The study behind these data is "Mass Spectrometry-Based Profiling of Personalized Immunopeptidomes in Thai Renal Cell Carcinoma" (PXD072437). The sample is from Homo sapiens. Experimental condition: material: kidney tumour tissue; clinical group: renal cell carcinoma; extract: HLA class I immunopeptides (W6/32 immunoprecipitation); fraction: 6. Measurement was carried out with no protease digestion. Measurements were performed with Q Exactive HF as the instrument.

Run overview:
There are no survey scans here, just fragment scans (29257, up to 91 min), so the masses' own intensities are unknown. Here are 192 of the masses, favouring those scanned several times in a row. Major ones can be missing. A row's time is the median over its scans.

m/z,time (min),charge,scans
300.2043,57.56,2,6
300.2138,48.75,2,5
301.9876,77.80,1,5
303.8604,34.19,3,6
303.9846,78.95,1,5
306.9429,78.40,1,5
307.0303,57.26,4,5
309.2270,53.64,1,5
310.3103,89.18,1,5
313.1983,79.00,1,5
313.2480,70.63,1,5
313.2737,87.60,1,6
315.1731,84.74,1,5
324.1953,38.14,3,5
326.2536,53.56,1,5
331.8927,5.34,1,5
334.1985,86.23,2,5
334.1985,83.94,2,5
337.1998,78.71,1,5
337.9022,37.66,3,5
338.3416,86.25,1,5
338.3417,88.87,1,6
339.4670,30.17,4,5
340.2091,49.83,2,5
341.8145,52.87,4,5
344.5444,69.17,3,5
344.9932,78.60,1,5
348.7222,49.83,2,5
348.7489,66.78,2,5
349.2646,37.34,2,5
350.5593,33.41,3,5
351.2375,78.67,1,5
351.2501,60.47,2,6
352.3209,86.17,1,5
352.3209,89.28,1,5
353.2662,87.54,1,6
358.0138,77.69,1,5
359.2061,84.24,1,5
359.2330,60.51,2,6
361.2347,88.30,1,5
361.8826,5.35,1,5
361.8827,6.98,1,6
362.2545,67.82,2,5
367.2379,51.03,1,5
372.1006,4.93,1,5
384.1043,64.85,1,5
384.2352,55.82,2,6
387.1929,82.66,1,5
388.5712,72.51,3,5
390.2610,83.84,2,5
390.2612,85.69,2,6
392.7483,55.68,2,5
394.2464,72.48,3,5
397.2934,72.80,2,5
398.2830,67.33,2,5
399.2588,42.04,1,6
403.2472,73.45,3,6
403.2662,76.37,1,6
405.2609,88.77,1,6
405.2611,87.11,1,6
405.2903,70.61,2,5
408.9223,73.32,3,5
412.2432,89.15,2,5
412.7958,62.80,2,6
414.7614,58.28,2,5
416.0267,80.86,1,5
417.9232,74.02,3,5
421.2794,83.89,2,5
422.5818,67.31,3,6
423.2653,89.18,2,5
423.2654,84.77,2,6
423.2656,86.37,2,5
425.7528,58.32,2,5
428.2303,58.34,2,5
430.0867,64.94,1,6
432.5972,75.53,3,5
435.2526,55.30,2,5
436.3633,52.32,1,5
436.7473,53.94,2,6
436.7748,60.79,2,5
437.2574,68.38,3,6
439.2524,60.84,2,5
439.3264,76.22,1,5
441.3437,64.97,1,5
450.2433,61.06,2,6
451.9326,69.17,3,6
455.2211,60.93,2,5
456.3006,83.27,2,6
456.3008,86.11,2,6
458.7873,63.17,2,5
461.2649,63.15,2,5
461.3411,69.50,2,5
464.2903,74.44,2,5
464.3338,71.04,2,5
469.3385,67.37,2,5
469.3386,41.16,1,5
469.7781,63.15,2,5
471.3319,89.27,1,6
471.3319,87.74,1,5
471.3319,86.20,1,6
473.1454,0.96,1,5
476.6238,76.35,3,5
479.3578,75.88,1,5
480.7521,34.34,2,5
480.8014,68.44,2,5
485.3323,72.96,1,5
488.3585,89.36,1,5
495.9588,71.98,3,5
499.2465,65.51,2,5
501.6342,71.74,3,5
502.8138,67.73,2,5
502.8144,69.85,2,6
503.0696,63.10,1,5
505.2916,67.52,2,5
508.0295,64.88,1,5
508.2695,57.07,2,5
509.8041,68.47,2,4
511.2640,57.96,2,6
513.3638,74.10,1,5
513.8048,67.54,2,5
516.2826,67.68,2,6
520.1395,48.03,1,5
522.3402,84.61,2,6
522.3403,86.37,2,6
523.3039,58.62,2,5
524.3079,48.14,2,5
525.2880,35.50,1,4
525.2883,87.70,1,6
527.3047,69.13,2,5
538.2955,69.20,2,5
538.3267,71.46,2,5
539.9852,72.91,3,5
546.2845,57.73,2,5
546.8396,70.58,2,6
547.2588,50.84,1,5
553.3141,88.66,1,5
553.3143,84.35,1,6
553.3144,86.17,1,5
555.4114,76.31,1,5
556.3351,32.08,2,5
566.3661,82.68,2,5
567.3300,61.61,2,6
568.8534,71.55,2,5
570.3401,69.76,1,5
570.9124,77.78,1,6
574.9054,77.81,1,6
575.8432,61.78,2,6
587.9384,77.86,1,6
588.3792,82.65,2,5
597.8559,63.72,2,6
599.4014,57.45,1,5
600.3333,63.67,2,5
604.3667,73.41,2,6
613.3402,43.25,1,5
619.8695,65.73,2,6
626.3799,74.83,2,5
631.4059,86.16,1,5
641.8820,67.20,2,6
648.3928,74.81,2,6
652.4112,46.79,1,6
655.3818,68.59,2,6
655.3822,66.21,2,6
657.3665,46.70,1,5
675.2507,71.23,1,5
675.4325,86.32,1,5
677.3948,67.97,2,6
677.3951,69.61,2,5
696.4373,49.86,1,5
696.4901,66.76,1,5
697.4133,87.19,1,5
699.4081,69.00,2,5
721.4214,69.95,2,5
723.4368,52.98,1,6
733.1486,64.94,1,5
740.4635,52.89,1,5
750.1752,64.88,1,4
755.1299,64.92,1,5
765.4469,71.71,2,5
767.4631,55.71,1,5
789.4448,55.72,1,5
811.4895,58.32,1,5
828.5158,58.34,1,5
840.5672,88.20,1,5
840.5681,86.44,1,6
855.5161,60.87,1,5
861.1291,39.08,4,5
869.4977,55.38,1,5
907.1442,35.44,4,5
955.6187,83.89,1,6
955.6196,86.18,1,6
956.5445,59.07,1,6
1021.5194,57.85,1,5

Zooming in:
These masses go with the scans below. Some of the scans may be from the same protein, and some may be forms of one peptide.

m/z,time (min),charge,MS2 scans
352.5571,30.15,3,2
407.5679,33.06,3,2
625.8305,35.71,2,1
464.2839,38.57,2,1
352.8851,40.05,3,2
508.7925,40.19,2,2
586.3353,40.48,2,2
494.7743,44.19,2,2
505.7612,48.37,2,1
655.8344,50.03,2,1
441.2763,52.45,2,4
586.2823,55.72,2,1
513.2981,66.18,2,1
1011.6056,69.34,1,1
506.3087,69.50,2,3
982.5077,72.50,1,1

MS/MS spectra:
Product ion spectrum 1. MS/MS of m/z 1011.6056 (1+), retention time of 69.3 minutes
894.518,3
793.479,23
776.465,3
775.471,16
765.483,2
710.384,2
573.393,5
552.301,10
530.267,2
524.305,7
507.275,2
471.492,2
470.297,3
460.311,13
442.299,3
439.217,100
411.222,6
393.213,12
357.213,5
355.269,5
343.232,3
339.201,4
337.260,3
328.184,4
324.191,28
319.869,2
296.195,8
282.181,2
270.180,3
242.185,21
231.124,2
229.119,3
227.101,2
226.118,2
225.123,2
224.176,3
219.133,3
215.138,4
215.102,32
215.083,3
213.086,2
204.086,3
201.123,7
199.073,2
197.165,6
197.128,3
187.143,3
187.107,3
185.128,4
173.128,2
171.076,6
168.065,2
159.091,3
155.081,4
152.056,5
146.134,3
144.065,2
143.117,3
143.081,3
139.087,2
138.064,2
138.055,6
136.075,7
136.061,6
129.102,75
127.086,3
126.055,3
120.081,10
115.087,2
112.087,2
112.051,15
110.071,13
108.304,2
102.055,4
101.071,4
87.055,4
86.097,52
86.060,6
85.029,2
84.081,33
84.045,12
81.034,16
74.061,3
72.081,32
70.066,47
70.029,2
Labelled peaks:
| m/z | ion |
|---|---|
| 219.133 | y2 |
| 460.311 | y4 |
| 573.393 | y5 |
| 225.123 | b2 |
| 324.191 | b3 |
| 439.217 | b4 |
| 552.301 | b5 |
| 793.479 | b7 |
| 894.518 | b8 |
| 201.123 | y2-H2O |
| 442.299 | y4-H2O |
| 775.471 | b7-H2O |
| 84.045 | a1 |
| 197.128 | a2 |
| 296.195 | a3 |
| 411.222 | a4 |
| 524.305 | a5 |
| 765.483 | a7 |
| 187.107 | int. VD-CO |
| 187.143 | int. LT-CO |
| 215.102 | int. VD |
| 215.138 | int. LT |
| 229.119 | int. DL |
| 242.185 | int. LK |
| 328.184 | int. LVD |
| 343.232 | int. KLT |
| 355.269 | int. LKL |
| 357.213 | int. DLK |
| 470.297 | int. DLKL |
| 72.081 | imm. V |
| 74.061 | imm. T |
| 84.081 | imm. K-NH3 |
| 86.097 | imm. L/I |
| 101.071 | imm. Q |
Matches:
#1 (-17.03)-QLVDLKLTV - 99%

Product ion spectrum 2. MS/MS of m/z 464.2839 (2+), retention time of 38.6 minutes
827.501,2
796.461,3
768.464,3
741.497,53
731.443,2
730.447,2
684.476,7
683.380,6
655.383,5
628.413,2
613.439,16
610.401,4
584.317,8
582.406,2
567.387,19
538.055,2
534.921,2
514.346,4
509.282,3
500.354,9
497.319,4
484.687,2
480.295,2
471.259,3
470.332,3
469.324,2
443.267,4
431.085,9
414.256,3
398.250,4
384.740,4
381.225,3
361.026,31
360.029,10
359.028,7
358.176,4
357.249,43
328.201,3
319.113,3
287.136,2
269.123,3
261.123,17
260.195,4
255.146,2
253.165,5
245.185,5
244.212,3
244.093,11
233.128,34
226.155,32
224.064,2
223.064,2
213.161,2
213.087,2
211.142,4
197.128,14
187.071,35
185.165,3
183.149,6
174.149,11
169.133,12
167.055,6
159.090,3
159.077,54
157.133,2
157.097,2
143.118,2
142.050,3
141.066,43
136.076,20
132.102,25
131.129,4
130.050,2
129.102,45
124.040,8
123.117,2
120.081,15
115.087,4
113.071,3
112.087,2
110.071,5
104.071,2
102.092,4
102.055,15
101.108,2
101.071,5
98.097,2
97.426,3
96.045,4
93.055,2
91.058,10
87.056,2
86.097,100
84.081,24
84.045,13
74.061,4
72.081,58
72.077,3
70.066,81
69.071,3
Labelled peaks:
| m/z | ion |
|---|---|
| 132.102 | y1 |
| 245.185 | y2 |
| 500.354 | y4 |
| 613.439 | y5 |
| 684.476 | y6 |
| 741.497 | y7 |
| 187.071 | b2 |
| 244.093 | b3 |
| 584.317 | b6 |
| 683.380 | b7 |
| 796.461 | b8 |
| 159.077 | a2 |
| 655.383 | a7 |
| 398.250 | int. GALR |
| 72.081 | imm. V |
| 84.045 | imm. E-H2O |
| 86.097 | imm. L/I |
| 102.055 | imm. E |
| 112.087 | imm. R-NH3 |
Matches:
#1 GEGALRVLL - 99%

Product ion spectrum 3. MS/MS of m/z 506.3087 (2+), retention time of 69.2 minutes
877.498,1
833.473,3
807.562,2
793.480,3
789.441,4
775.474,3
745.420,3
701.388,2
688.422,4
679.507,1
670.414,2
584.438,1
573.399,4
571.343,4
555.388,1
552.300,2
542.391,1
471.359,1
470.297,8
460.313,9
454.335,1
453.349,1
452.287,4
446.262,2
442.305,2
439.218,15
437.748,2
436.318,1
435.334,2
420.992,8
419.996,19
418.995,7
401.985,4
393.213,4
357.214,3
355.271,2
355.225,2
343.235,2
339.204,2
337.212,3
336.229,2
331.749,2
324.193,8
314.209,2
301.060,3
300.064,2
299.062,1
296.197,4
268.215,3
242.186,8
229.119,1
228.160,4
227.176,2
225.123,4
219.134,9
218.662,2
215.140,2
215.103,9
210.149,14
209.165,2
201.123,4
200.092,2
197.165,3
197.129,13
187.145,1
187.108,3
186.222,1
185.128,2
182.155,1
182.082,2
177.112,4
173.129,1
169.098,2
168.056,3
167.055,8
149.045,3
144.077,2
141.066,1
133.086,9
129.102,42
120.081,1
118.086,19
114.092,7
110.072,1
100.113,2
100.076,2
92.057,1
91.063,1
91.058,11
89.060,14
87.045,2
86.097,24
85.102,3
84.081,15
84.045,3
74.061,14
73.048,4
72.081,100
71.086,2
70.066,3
The same neutral mass as scan 1, in a different charge state and at about the same time. The peaks in common include scan 1's b2, b3, b4, b5, b7, y2, y4 and y5.
Labelled peaks:
| m/z | ion |
|---|---|
| 118.086 | y1 |
| 219.134 | y2 |
| 460.313 | y4 |
| 573.399 | y5 |
| 688.422 | y6 |
| 225.123 | b2 |
| 324.193 | b3 |
| 439.218 | b4 |
| 552.300 | b5 |
| 793.480 | b7 |
| 100.076 | y1-H2O |
| 201.123 | y2-H2O |
| 314.209 | y3-H2O |
| 442.305 | y4-H2O |
| 555.388 | y5-H2O |
| 670.414 | y6-H2O |
| 775.474 | b7-H2O |
| 877.498 | b8-NH3 |
| 84.045 | a1 |
| 197.129 | a2 |
| 296.197 | a3 |
| 187.108 | int. VD-CO |
| 187.145 | int. LT-CO |
| 215.103 | int. VD |
| 215.140 | int. LT |
| 229.119 | int. DL |
| 242.186 | int. LK |
| 343.235 | int. KLT |
| 355.271 | int. LKL |
| 357.214 | int. DLK |
| 470.297 | int. DLKL |
| 72.081 | imm. V |
| 74.061 | imm. T |
| 84.081 | imm. K-NH3 |
| 86.097 | imm. L/I |
Matches:
#1 (-17.03)-QLVDLKLTV - 99%

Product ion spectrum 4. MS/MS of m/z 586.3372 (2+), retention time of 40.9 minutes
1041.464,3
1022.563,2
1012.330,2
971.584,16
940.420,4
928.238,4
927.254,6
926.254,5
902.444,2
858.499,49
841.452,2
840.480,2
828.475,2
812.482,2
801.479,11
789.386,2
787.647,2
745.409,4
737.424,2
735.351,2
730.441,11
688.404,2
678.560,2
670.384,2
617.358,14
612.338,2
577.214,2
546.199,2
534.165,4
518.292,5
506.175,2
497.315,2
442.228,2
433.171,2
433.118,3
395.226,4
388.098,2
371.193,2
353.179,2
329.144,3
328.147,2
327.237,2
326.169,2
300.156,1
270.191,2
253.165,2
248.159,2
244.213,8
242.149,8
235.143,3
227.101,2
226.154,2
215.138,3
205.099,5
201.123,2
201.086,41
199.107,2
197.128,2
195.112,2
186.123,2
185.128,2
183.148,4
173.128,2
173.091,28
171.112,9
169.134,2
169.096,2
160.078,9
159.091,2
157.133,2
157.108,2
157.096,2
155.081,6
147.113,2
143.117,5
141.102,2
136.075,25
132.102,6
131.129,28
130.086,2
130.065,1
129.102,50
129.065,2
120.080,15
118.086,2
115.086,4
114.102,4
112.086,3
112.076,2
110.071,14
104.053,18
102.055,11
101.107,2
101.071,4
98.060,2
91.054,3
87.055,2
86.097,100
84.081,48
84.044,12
Labelled peaks:
| m/z | ion |
|---|---|
| 132.102 | y1 |
| 518.292 | y4 |
| 617.358 | y5 |
| 730.441 | y6 |
| 801.479 | y7 |
| 858.499 | y8 |
| 971.584 | y9 |
| 201.086 | b2 |
| 371.193 | b4 |
| 442.228 | b5 |
| 215.138 | y2-H2O |
| 840.480 | y8-H2O |
| 353.179 | b4-H2O |
| 1022.563 | b10-H2O |
| 173.091 | a2 |
| 101.071 | int. GA-CO |
| 129.065 | int. GA |
| 143.117 | int. IG-CO |
| 157.133 | int. AI-CO |
| 171.112 | int. IG |
| 185.128 | int. AI |
| 242.149 | int. IGA |
| 300.156 | int. EIG |
| 84.044 | imm. E-H2O |
| 86.097 | imm. L/I |
| 102.055 | imm. E |
| 112.086 | imm. R-NH3 |
Matches:
#1 AEIGAIVRETL - 99%

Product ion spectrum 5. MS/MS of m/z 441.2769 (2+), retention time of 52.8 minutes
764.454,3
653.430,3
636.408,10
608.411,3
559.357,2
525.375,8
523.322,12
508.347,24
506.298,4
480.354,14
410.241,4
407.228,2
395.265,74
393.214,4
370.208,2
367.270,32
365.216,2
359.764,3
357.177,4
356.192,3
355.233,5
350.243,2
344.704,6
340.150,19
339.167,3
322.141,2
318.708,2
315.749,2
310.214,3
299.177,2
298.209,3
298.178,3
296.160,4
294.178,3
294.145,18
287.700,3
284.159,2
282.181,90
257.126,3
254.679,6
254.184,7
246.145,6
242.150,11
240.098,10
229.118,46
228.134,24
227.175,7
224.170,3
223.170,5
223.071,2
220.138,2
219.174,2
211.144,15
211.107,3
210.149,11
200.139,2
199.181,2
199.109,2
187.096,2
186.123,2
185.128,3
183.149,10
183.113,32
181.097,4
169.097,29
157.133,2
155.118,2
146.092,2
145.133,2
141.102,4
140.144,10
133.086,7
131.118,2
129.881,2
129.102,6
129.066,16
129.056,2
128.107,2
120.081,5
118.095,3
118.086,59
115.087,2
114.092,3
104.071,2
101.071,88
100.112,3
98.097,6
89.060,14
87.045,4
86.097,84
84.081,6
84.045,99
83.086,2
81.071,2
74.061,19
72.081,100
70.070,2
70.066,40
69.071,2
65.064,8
Labelled peaks:
| m/z | ion |
|---|---|
| 118.086 | y1 |
| 246.145 | y2 |
| 211.144 | b2 |
| 282.181 | b3 |
| 395.265 | b4 |
| 508.347 | b5 |
| 636.408 | b6 |
| 228.134 | y2-H2O |
| 229.118 | y2-NH3 |
| 356.192 | y3-H2O |
| 357.177 | y3-NH3 |
| 183.149 | a2 |
| 254.184 | a3 |
| 367.270 | a4 |
| 480.354 | a5 |
| 608.411 | a6 |
| 141.102 | int. PA-CO |
| 157.133 | int. AI-CO |
| 169.097 | int. PA |
| 185.128 | int. AI |
| 199.181 | int. IL-CO |
| 227.175 | int. IL |
| 242.150 | int. LQ |
| 257.126 | int. QQ |
| 355.233 | int. ILQ |
| 370.208 | int. LQQ |
| 523.322 | int. PAILQ |
| 70.066 | imm. P |
| 72.081 | imm. V |
| 84.045 | imm. Q-NH3 |
| 86.097 | imm. L/I |
| 101.071 | imm. Q |
Matches:
#1 LPAILQQV - 99%

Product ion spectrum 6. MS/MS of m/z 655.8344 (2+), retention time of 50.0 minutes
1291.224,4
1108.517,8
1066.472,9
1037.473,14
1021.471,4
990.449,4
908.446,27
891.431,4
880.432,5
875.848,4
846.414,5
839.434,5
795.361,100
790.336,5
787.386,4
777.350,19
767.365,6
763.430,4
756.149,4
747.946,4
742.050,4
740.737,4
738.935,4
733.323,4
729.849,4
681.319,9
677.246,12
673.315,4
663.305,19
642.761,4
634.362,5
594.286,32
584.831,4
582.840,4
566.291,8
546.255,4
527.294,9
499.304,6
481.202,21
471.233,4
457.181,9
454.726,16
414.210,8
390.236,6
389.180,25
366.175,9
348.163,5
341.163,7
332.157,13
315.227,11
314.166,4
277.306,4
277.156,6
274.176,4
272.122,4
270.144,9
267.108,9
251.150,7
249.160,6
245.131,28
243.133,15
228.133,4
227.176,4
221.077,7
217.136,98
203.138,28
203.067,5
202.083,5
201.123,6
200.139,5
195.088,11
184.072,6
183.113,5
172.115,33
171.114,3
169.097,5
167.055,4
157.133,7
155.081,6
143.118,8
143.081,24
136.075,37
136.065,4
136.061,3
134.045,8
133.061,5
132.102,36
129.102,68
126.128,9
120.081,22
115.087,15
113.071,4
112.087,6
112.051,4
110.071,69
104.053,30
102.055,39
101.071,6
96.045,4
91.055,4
Labelled peaks:
| m/z | ion |
|---|---|
| 132.102 | y1 |
| 203.138 | y2 |
| 274.176 | y3 |
| 267.108 | b2 |
| 366.175 | b3 |
| 481.202 | b4 |
| 594.286 | b5 |
| 681.319 | b6 |
| 341.163 | b6^2 |
| 795.361 | b7 |
| 908.446 | b8 |
| 454.726 | b8^2 |
| 1108.517 | b10 |
| 348.163 | b3-H2O |
| 663.305 | b6-H2O |
| 332.157 | b6-H2O^2 |
| 777.350 | b7-H2O |
| 389.180 | b7-H2O^2 |
| 546.255 | b10-NH3^2 |
| 566.291 | a5 |
| 767.365 | a7 |
| 272.122 | int. EAA |
| 102.055 | imm. E |
| 110.071 | imm. H |
Matches:
#1 HEVDISNLEAAL - 99%

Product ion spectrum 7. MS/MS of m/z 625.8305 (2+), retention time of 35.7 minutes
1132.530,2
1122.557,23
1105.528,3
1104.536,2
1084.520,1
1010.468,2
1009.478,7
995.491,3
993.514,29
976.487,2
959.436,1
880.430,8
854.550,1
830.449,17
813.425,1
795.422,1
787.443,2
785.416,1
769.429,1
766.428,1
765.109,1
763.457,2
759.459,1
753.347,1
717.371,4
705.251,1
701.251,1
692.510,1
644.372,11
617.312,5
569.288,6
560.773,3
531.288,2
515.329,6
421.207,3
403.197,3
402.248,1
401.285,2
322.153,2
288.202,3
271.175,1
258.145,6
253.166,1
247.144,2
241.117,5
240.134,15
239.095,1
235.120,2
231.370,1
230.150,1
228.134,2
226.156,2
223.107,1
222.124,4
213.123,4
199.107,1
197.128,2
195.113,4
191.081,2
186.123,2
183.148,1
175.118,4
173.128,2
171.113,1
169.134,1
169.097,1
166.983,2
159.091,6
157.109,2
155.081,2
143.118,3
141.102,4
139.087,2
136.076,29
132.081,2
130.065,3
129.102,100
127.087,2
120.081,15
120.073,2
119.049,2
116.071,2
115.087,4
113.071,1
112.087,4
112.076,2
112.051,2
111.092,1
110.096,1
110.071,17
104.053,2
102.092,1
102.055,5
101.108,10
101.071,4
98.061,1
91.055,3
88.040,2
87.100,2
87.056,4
Labelled peaks:
| m/z | ion |
|---|---|
| 288.202 | y2 |
| 401.285 | y3 |
| 515.329 | y4 |
| 644.372 | y5 |
| 830.449 | y6 |
| 993.514 | y7 |
| 1122.557 | y8 |
| 258.145 | b2 |
| 421.207 | b3 |
| 271.175 | y2-NH3 |
| 813.425 | y6-NH3 |
| 976.487 | y7-NH3 |
| 1104.536 | y8-H2O |
| 1105.528 | y8-NH3 |
| 240.134 | b2-H2O |
| 241.117 | b2-NH3 |
| 403.197 | b3-H2O |
| 101.108 | a1 |
| 230.150 | a2 |
| 617.312 | precursor-NH3^2 |
| 87.056 | imm. N |
| 102.055 | imm. E |
| 112.087 | imm. R-NH3 |
| 136.076 | imm. Y |
| 159.091 | imm. W |
Matches:
#1 KEYWENLRI - 99%

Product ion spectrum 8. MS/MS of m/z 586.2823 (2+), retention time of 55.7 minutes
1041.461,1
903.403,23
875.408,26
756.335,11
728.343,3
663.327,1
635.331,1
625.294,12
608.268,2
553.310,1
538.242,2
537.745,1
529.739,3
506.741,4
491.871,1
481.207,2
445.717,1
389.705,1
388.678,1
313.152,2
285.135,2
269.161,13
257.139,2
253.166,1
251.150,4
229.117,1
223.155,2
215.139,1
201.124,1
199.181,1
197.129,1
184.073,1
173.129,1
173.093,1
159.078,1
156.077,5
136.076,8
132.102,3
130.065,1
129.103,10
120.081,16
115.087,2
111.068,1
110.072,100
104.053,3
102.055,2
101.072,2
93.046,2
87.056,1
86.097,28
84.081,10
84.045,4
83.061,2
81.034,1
Labelled peaks:
| m/z | ion |
|---|---|
| 132.102 | y1 |
| 269.161 | y2 |
| 625.294 | b5 |
| 313.152 | b5^2 |
| 756.335 | b6 |
| 903.403 | b7 |
| 251.150 | y2-H2O |
| 608.268 | b5-NH3 |
| 84.045 | a1 |
| 728.343 | a6 |
| 875.408 | a7 |
| 257.139 | int. FH-CO |
| 285.135 | int. FH |
| 86.097 | imm. L/I |
| 101.072 | imm. Q |
| 102.055 | imm. E |
| 104.053 | imm. M |
| 110.072 | imm. H |
| 120.081 | imm. F |
Matches:
#1 (-17.03)-QEIRDMFHL - 98%

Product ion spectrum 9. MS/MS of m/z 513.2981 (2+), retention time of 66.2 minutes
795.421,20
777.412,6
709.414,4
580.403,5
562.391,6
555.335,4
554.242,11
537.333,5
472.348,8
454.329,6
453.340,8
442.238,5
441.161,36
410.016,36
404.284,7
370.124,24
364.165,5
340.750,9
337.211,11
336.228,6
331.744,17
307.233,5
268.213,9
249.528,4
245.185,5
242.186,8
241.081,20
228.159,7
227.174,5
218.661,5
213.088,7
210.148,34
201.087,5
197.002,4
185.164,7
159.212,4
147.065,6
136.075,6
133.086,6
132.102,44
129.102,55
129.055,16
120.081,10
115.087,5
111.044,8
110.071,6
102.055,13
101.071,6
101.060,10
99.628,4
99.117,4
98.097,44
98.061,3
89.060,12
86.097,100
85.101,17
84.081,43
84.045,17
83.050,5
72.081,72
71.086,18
Labelled peaks:
| m/z | ion |
|---|---|
| 132.102 | y1 |
| 472.348 | y4 |
| 241.081 | b2 |
| 370.124 | b3 |
| 441.161 | b4 |
| 554.242 | b5 |
| 795.421 | b7 |
| 777.412 | b7-H2O |
| 84.045 | a1 |
| 213.088 | a2 |
| 201.087 | int. EA |
| 242.186 | int. LK |
| 72.081 | imm. V |
| 84.081 | imm. K-NH3 |
| 86.097 | imm. L/I |
| 101.071 | imm. Q |
| 102.055 | imm. E |
Matches:
#1 (-17.03)-QEEALKLVL - 99%

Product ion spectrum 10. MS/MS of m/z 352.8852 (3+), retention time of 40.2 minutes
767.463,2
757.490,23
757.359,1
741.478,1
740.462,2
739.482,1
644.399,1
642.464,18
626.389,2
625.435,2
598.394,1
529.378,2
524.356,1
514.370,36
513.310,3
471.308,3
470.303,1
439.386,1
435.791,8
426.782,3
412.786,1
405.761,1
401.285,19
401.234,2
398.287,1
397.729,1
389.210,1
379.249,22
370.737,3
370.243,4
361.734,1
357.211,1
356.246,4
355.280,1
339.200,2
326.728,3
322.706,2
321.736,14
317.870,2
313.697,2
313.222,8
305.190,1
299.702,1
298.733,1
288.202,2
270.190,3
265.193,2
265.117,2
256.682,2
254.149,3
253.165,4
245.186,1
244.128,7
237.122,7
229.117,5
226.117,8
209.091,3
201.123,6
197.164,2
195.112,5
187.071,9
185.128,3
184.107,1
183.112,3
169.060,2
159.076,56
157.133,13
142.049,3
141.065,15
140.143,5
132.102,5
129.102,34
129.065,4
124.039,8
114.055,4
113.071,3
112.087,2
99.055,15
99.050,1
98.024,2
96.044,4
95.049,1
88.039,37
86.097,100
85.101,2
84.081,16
Labelled peaks:
| m/z | ion |
|---|---|
| 132.102 | y1 |
| 245.186 | y2 |
| 401.285 | y3 |
| 514.370 | y4 |
| 642.464 | y5 |
| 321.736 | y5^2 |
| 757.490 | y6 |
| 379.249 | y6^2 |
| 435.791 | y7^2 |
| 471.308 | y8^2 |
| 187.071 | b2 |
| 625.435 | y5-NH3 |
| 313.222 | y5-NH3^2 |
| 739.482 | y6-H2O |
| 740.462 | y6-NH3 |
| 370.243 | y6-H2O^2 |
| 370.737 | y6-NH3^2 |
| 426.782 | y7-H2O^2 |
| 169.060 | b2-H2O |
| 397.729 | b7-H2O^2 |
| 88.039 | a1 |
| 159.076 | a2 |
| 157.133 | int. AL-CO |
| 185.128 | int. AL |
| 201.123 | int. LD-CO |
| 229.117 | int. LD |
| 244.128 | int. DK |
| 270.190 | int. IR |
| 357.211 | int. LDK |
| 398.287 | int. KIR |
| 513.310 | int. DKIR |
| 84.081 | imm. K-NH3 |
| 86.097 | imm. L/I |
| 112.087 | imm. R-NH3 |
Matches:
#1 DALDKIRLI - 99%

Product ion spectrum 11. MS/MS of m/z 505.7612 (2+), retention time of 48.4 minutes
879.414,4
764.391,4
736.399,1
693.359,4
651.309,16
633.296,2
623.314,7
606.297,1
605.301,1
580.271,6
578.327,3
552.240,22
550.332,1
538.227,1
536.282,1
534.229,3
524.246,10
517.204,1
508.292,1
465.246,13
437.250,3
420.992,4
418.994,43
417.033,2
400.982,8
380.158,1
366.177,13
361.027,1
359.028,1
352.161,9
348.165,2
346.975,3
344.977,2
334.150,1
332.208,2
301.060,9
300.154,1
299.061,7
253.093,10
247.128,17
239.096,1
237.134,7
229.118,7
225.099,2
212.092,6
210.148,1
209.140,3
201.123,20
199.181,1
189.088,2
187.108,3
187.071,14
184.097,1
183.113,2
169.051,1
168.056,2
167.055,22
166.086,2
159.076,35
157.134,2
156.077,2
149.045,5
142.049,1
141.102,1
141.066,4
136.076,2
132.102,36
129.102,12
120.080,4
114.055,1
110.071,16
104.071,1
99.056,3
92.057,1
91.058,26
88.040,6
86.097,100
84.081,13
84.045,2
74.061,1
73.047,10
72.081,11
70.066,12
Labelled peaks:
| m/z | ion |
|---|---|
| 132.102 | y1 |
| 247.128 | y2 |
| 187.071 | b2 |
| 300.154 | b3 |
| 552.240 | b5 |
| 651.309 | b6 |
| 764.391 | b7 |
| 879.414 | b8 |
| 229.118 | y2-H2O |
| 578.327 | y5-H2O |
| 693.359 | y6-H2O |
| 534.229 | b5-H2O |
| 633.296 | b6-H2O |
| 88.040 | a1 |
| 159.076 | a2 |
| 524.246 | a5 |
| 623.314 | a6 |
| 736.399 | a7 |
| 209.140 | int. HV-CO |
| 225.099 | int. DH-CO |
| 237.134 | int. HV |
| 253.093 | int. DH |
| 352.161 | int. DHV |
| 366.177 | int. LDH |
| 465.246 | int. LDHV |
| 72.081 | imm. V |
| 86.097 | imm. L/I |
| 110.071 | imm. H |
Matches:
#1 DALDHVIDI - 99%

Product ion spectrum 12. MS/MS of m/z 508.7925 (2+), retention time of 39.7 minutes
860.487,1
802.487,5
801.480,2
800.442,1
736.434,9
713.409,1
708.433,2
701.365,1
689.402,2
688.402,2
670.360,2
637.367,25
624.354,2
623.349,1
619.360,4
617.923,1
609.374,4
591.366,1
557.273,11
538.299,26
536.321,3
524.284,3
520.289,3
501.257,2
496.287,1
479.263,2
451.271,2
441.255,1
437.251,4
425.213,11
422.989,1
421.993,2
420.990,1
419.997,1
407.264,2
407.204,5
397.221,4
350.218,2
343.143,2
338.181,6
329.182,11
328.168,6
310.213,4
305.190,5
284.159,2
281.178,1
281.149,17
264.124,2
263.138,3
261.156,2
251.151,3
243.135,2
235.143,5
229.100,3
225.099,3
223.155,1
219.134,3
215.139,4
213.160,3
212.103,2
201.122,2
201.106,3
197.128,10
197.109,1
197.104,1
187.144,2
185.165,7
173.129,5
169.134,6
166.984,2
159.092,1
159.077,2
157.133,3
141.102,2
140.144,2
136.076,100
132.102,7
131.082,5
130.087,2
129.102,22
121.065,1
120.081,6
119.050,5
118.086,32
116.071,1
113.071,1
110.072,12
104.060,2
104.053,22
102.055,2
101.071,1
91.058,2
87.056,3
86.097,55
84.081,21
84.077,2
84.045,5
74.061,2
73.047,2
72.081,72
Labelled peaks:
| m/z | ion |
|---|---|
| 118.086 | y1 |
| 281.149 | y2 |
| 201.122 | b2 |
| 425.213 | b4 |
| 538.299 | b5 |
| 637.367 | b6 |
| 736.434 | b7 |
| 263.138 | y2-H2O |
| 407.204 | b4-H2O |
| 520.289 | b5-H2O |
| 619.360 | b6-H2O |
| 173.129 | a2 |
| 397.221 | a4 |
| 609.374 | a6 |
| 185.165 | int. LV-CO |
| 197.104 | int. SH-CO |
| 213.160 | int. LV |
| 223.155 | int. HL-CO |
| 225.099 | int. SH |
| 251.151 | int. HL |
| 338.181 | int. LSH |
| 350.218 | int. HLV |
| 437.251 | int. SHLV |
| 72.081 | imm. V |
| 86.097 | imm. L/I |
| 110.072 | imm. H |
| 136.076 | imm. Y |
Matches:
#1 SLSHLVVYV - 90%

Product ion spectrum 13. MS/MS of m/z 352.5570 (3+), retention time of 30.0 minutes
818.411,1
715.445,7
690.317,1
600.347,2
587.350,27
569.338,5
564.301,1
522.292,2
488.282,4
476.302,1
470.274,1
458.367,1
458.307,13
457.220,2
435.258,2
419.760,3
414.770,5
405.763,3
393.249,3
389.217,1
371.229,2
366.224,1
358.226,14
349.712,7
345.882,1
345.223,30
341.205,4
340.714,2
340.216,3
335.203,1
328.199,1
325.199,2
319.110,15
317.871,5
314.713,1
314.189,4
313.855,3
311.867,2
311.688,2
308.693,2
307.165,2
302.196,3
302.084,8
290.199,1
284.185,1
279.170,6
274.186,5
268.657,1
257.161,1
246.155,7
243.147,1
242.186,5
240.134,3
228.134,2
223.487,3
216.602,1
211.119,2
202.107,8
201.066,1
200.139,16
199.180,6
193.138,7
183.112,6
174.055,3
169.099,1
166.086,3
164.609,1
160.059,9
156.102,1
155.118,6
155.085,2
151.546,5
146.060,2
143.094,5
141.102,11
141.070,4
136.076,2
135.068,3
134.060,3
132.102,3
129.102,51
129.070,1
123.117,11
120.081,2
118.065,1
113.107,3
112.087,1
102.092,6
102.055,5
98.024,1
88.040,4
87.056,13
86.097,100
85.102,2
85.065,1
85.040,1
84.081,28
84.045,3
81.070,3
Labelled peaks:
| m/z | ion |
|---|---|
| 274.186 | y2 |
| 345.223 | y3 |
| 458.307 | y4 |
| 587.350 | y5 |
| 715.445 | y6 |
| 358.226 | y6^2 |
| 414.770 | y7^2 |
| 228.134 | b2 |
| 257.161 | y2-NH3 |
| 328.199 | y3-NH3 |
| 569.338 | y5-H2O |
| 349.712 | y6-NH3^2 |
| 405.763 | y7-H2O^2 |
| 87.056 | a1 |
| 200.139 | a2 |
| 242.186 | int. IK |
| 371.229 | int. IKE |
| 470.274 | int. ELAR |
| 84.045 | imm. E-H2O |
| 84.081 | imm. K-NH3 |
| 86.097 | imm. L/I |
| 102.055 | imm. E |
| 112.087 | imm. R-NH3 |
Matches:
#1 NLIKELARV - 99%

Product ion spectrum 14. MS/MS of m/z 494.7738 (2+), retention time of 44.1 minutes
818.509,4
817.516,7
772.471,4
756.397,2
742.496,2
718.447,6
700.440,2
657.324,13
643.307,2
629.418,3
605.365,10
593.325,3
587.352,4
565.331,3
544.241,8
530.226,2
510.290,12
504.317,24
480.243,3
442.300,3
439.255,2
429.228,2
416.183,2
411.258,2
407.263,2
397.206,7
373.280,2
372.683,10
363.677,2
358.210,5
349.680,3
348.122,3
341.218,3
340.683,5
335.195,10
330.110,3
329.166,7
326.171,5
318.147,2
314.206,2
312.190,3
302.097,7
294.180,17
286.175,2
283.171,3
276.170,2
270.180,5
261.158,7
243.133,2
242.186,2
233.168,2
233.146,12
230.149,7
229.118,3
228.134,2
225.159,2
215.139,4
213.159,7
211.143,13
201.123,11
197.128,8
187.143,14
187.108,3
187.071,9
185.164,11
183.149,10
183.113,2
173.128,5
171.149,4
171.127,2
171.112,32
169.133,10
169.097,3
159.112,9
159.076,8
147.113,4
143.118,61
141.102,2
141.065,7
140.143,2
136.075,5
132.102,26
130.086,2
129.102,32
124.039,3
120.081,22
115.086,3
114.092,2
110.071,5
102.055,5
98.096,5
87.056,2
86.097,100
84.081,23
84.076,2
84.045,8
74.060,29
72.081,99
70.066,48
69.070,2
Labelled peaks:
| m/z | ion |
|---|---|
| 132.102 | y1 |
| 233.146 | y2 |
| 211.143 | b2 |
| 439.255 | b4 |
| 510.290 | b5 |
| 657.324 | b6 |
| 756.397 | b7 |
| 114.092 | y1-H2O |
| 215.139 | y2-H2O |
| 314.206 | y3-H2O |
| 593.325 | b6-CH4SO |
| 183.149 | a2 |
| 411.258 | a4 |
| 318.147 | int. AM(+15.99)V |
| 326.171 | int. PVE |
| 330.110 | int. EAM(+15.99)-H2O |
| 348.122 | int. EAM(+15.99) |
| 397.206 | int. PVEA |
| 544.241 | int. PVEAM(+15.99) |
| 643.307 | int. PVEAM(+15.99)V |
| 70.066 | imm. P |
| 72.081 | imm. V |
| 74.060 | imm. T |
| 84.045 | imm. E-H2O |
| 86.097 | imm. L/I |
| 102.055 | imm. E |
Matches:
#1 LPVEAM(+15.99)VTI - 99%

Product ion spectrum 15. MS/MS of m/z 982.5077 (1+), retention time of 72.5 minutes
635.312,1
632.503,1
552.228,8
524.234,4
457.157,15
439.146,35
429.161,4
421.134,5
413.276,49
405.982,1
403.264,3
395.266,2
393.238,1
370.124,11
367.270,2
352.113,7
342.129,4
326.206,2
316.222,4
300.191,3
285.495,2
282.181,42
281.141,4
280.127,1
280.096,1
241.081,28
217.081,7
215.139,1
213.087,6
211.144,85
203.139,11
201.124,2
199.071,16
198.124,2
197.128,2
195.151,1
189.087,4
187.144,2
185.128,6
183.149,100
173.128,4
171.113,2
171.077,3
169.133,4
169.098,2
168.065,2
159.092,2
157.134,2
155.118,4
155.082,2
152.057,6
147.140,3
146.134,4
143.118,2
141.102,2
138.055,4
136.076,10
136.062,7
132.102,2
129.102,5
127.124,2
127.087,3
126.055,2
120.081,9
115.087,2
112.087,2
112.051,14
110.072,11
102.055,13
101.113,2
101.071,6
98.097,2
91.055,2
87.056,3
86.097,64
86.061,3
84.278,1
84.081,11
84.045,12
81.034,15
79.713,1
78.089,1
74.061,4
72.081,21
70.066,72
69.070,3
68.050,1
Labelled peaks:
| m/z | ion |
|---|---|
| 132.102 | y1 |
| 203.139 | y2 |
| 316.222 | y3 |
| 413.276 | y4 |
| 241.081 | b2 |
| 370.124 | b3 |
| 457.157 | b4 |
| 185.128 | y2-H2O |
| 395.266 | y4-H2O |
| 439.146 | b4-H2O |
| 552.228 | b5-H2O |
| 84.045 | a1 |
| 213.087 | a2 |
| 342.129 | a3 |
| 429.161 | a4 |
| 282.181 | int. PIA |
| 70.066 | imm. P |
| 86.097 | imm. L/I |
| 101.071 | imm. Q |
| 102.055 | imm. E |
Matches:
#1 (-17.03)-QEESIPIAL - 99%

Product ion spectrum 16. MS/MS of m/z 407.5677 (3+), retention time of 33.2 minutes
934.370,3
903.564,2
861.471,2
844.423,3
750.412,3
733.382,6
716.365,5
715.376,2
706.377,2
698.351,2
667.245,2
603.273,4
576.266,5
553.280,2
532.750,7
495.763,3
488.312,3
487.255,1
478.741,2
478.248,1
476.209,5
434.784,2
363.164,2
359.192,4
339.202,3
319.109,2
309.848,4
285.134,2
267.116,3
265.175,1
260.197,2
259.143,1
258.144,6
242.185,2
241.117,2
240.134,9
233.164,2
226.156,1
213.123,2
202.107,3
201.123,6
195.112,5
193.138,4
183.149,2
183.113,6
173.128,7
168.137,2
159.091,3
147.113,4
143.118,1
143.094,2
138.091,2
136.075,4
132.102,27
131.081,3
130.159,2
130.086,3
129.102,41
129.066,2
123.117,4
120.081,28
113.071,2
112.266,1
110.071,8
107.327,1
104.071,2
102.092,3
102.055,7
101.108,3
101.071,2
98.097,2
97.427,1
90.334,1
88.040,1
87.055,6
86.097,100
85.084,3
Labelled peaks:
| m/z | ion |
|---|---|
| 132.102 | y1 |
| 488.312 | y4 |
| 258.144 | b2 |
| 359.192 | b3 |
| 733.382 | b6 |
| 861.471 | b7 |
| 495.763 | b8^2 |
| 240.134 | b2-H2O |
| 241.117 | b2-NH3 |
| 603.273 | b5-NH3 |
| 715.376 | b6-H2O |
| 716.365 | b6-NH3 |
| 487.255 | b8-NH3^2 |
| 101.108 | a1 |
| 242.185 | int. LK |
| 363.164 | int. TFN |
| 86.097 | imm. L/I |
| 87.055 | imm. N |
| 102.055 | imm. E |
| 120.081 | imm. F |
Matches:
#1 KETFNLKEVL - 95%

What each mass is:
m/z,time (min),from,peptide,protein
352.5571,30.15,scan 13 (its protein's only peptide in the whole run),NLIKELARV,KIAA1328 (rests on one peptide)
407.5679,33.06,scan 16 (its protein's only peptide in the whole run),KETFNLKEVL,TCP11L2 (rests on one peptide)
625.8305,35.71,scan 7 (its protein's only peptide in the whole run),KEYWENLRI,BHMT (rests on one peptide)
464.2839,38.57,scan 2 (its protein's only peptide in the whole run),GEGALRVLL,C17orf113 (rests on one peptide)
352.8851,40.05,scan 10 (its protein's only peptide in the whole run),DALDKIRLI,HSP90B1 (rests on one peptide)
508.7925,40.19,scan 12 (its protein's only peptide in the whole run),SLSHLVVYV,PGAP1 (rests on one peptide)
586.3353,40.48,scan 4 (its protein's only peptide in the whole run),AEIGAIVRETL,EXOC3L4 (rests on one peptide)
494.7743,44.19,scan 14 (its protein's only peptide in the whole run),LPVEAM(+15.99)VTI,WRNIP1 (rests on one peptide)
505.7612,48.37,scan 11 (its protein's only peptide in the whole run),DALDHVIDI,FBXW5 (rests on one peptide)
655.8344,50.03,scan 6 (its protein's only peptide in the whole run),HEVDISNLEAAL,PLEKHA6 (rests on one peptide)
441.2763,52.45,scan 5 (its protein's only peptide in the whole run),LPAILQQV,TMEM259 (rests on one peptide)
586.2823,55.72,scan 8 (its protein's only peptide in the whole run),(-17.03)-QEIRDMFHL,UCK1 (rests on one peptide)
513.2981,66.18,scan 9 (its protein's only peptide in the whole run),(-17.03)-QEEALKLVL,RC3H1 (or a close relative) (rests on one peptide)
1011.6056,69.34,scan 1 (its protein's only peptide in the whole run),(-17.03)-QLVDLKLTV,MAPRE3 (rests on one peptide)
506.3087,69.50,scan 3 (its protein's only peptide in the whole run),(-17.03)-QLVDLKLTV,MAPRE3 (rests on one peptide)
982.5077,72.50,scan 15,(-17.03)-QEESIPIAL,DDX6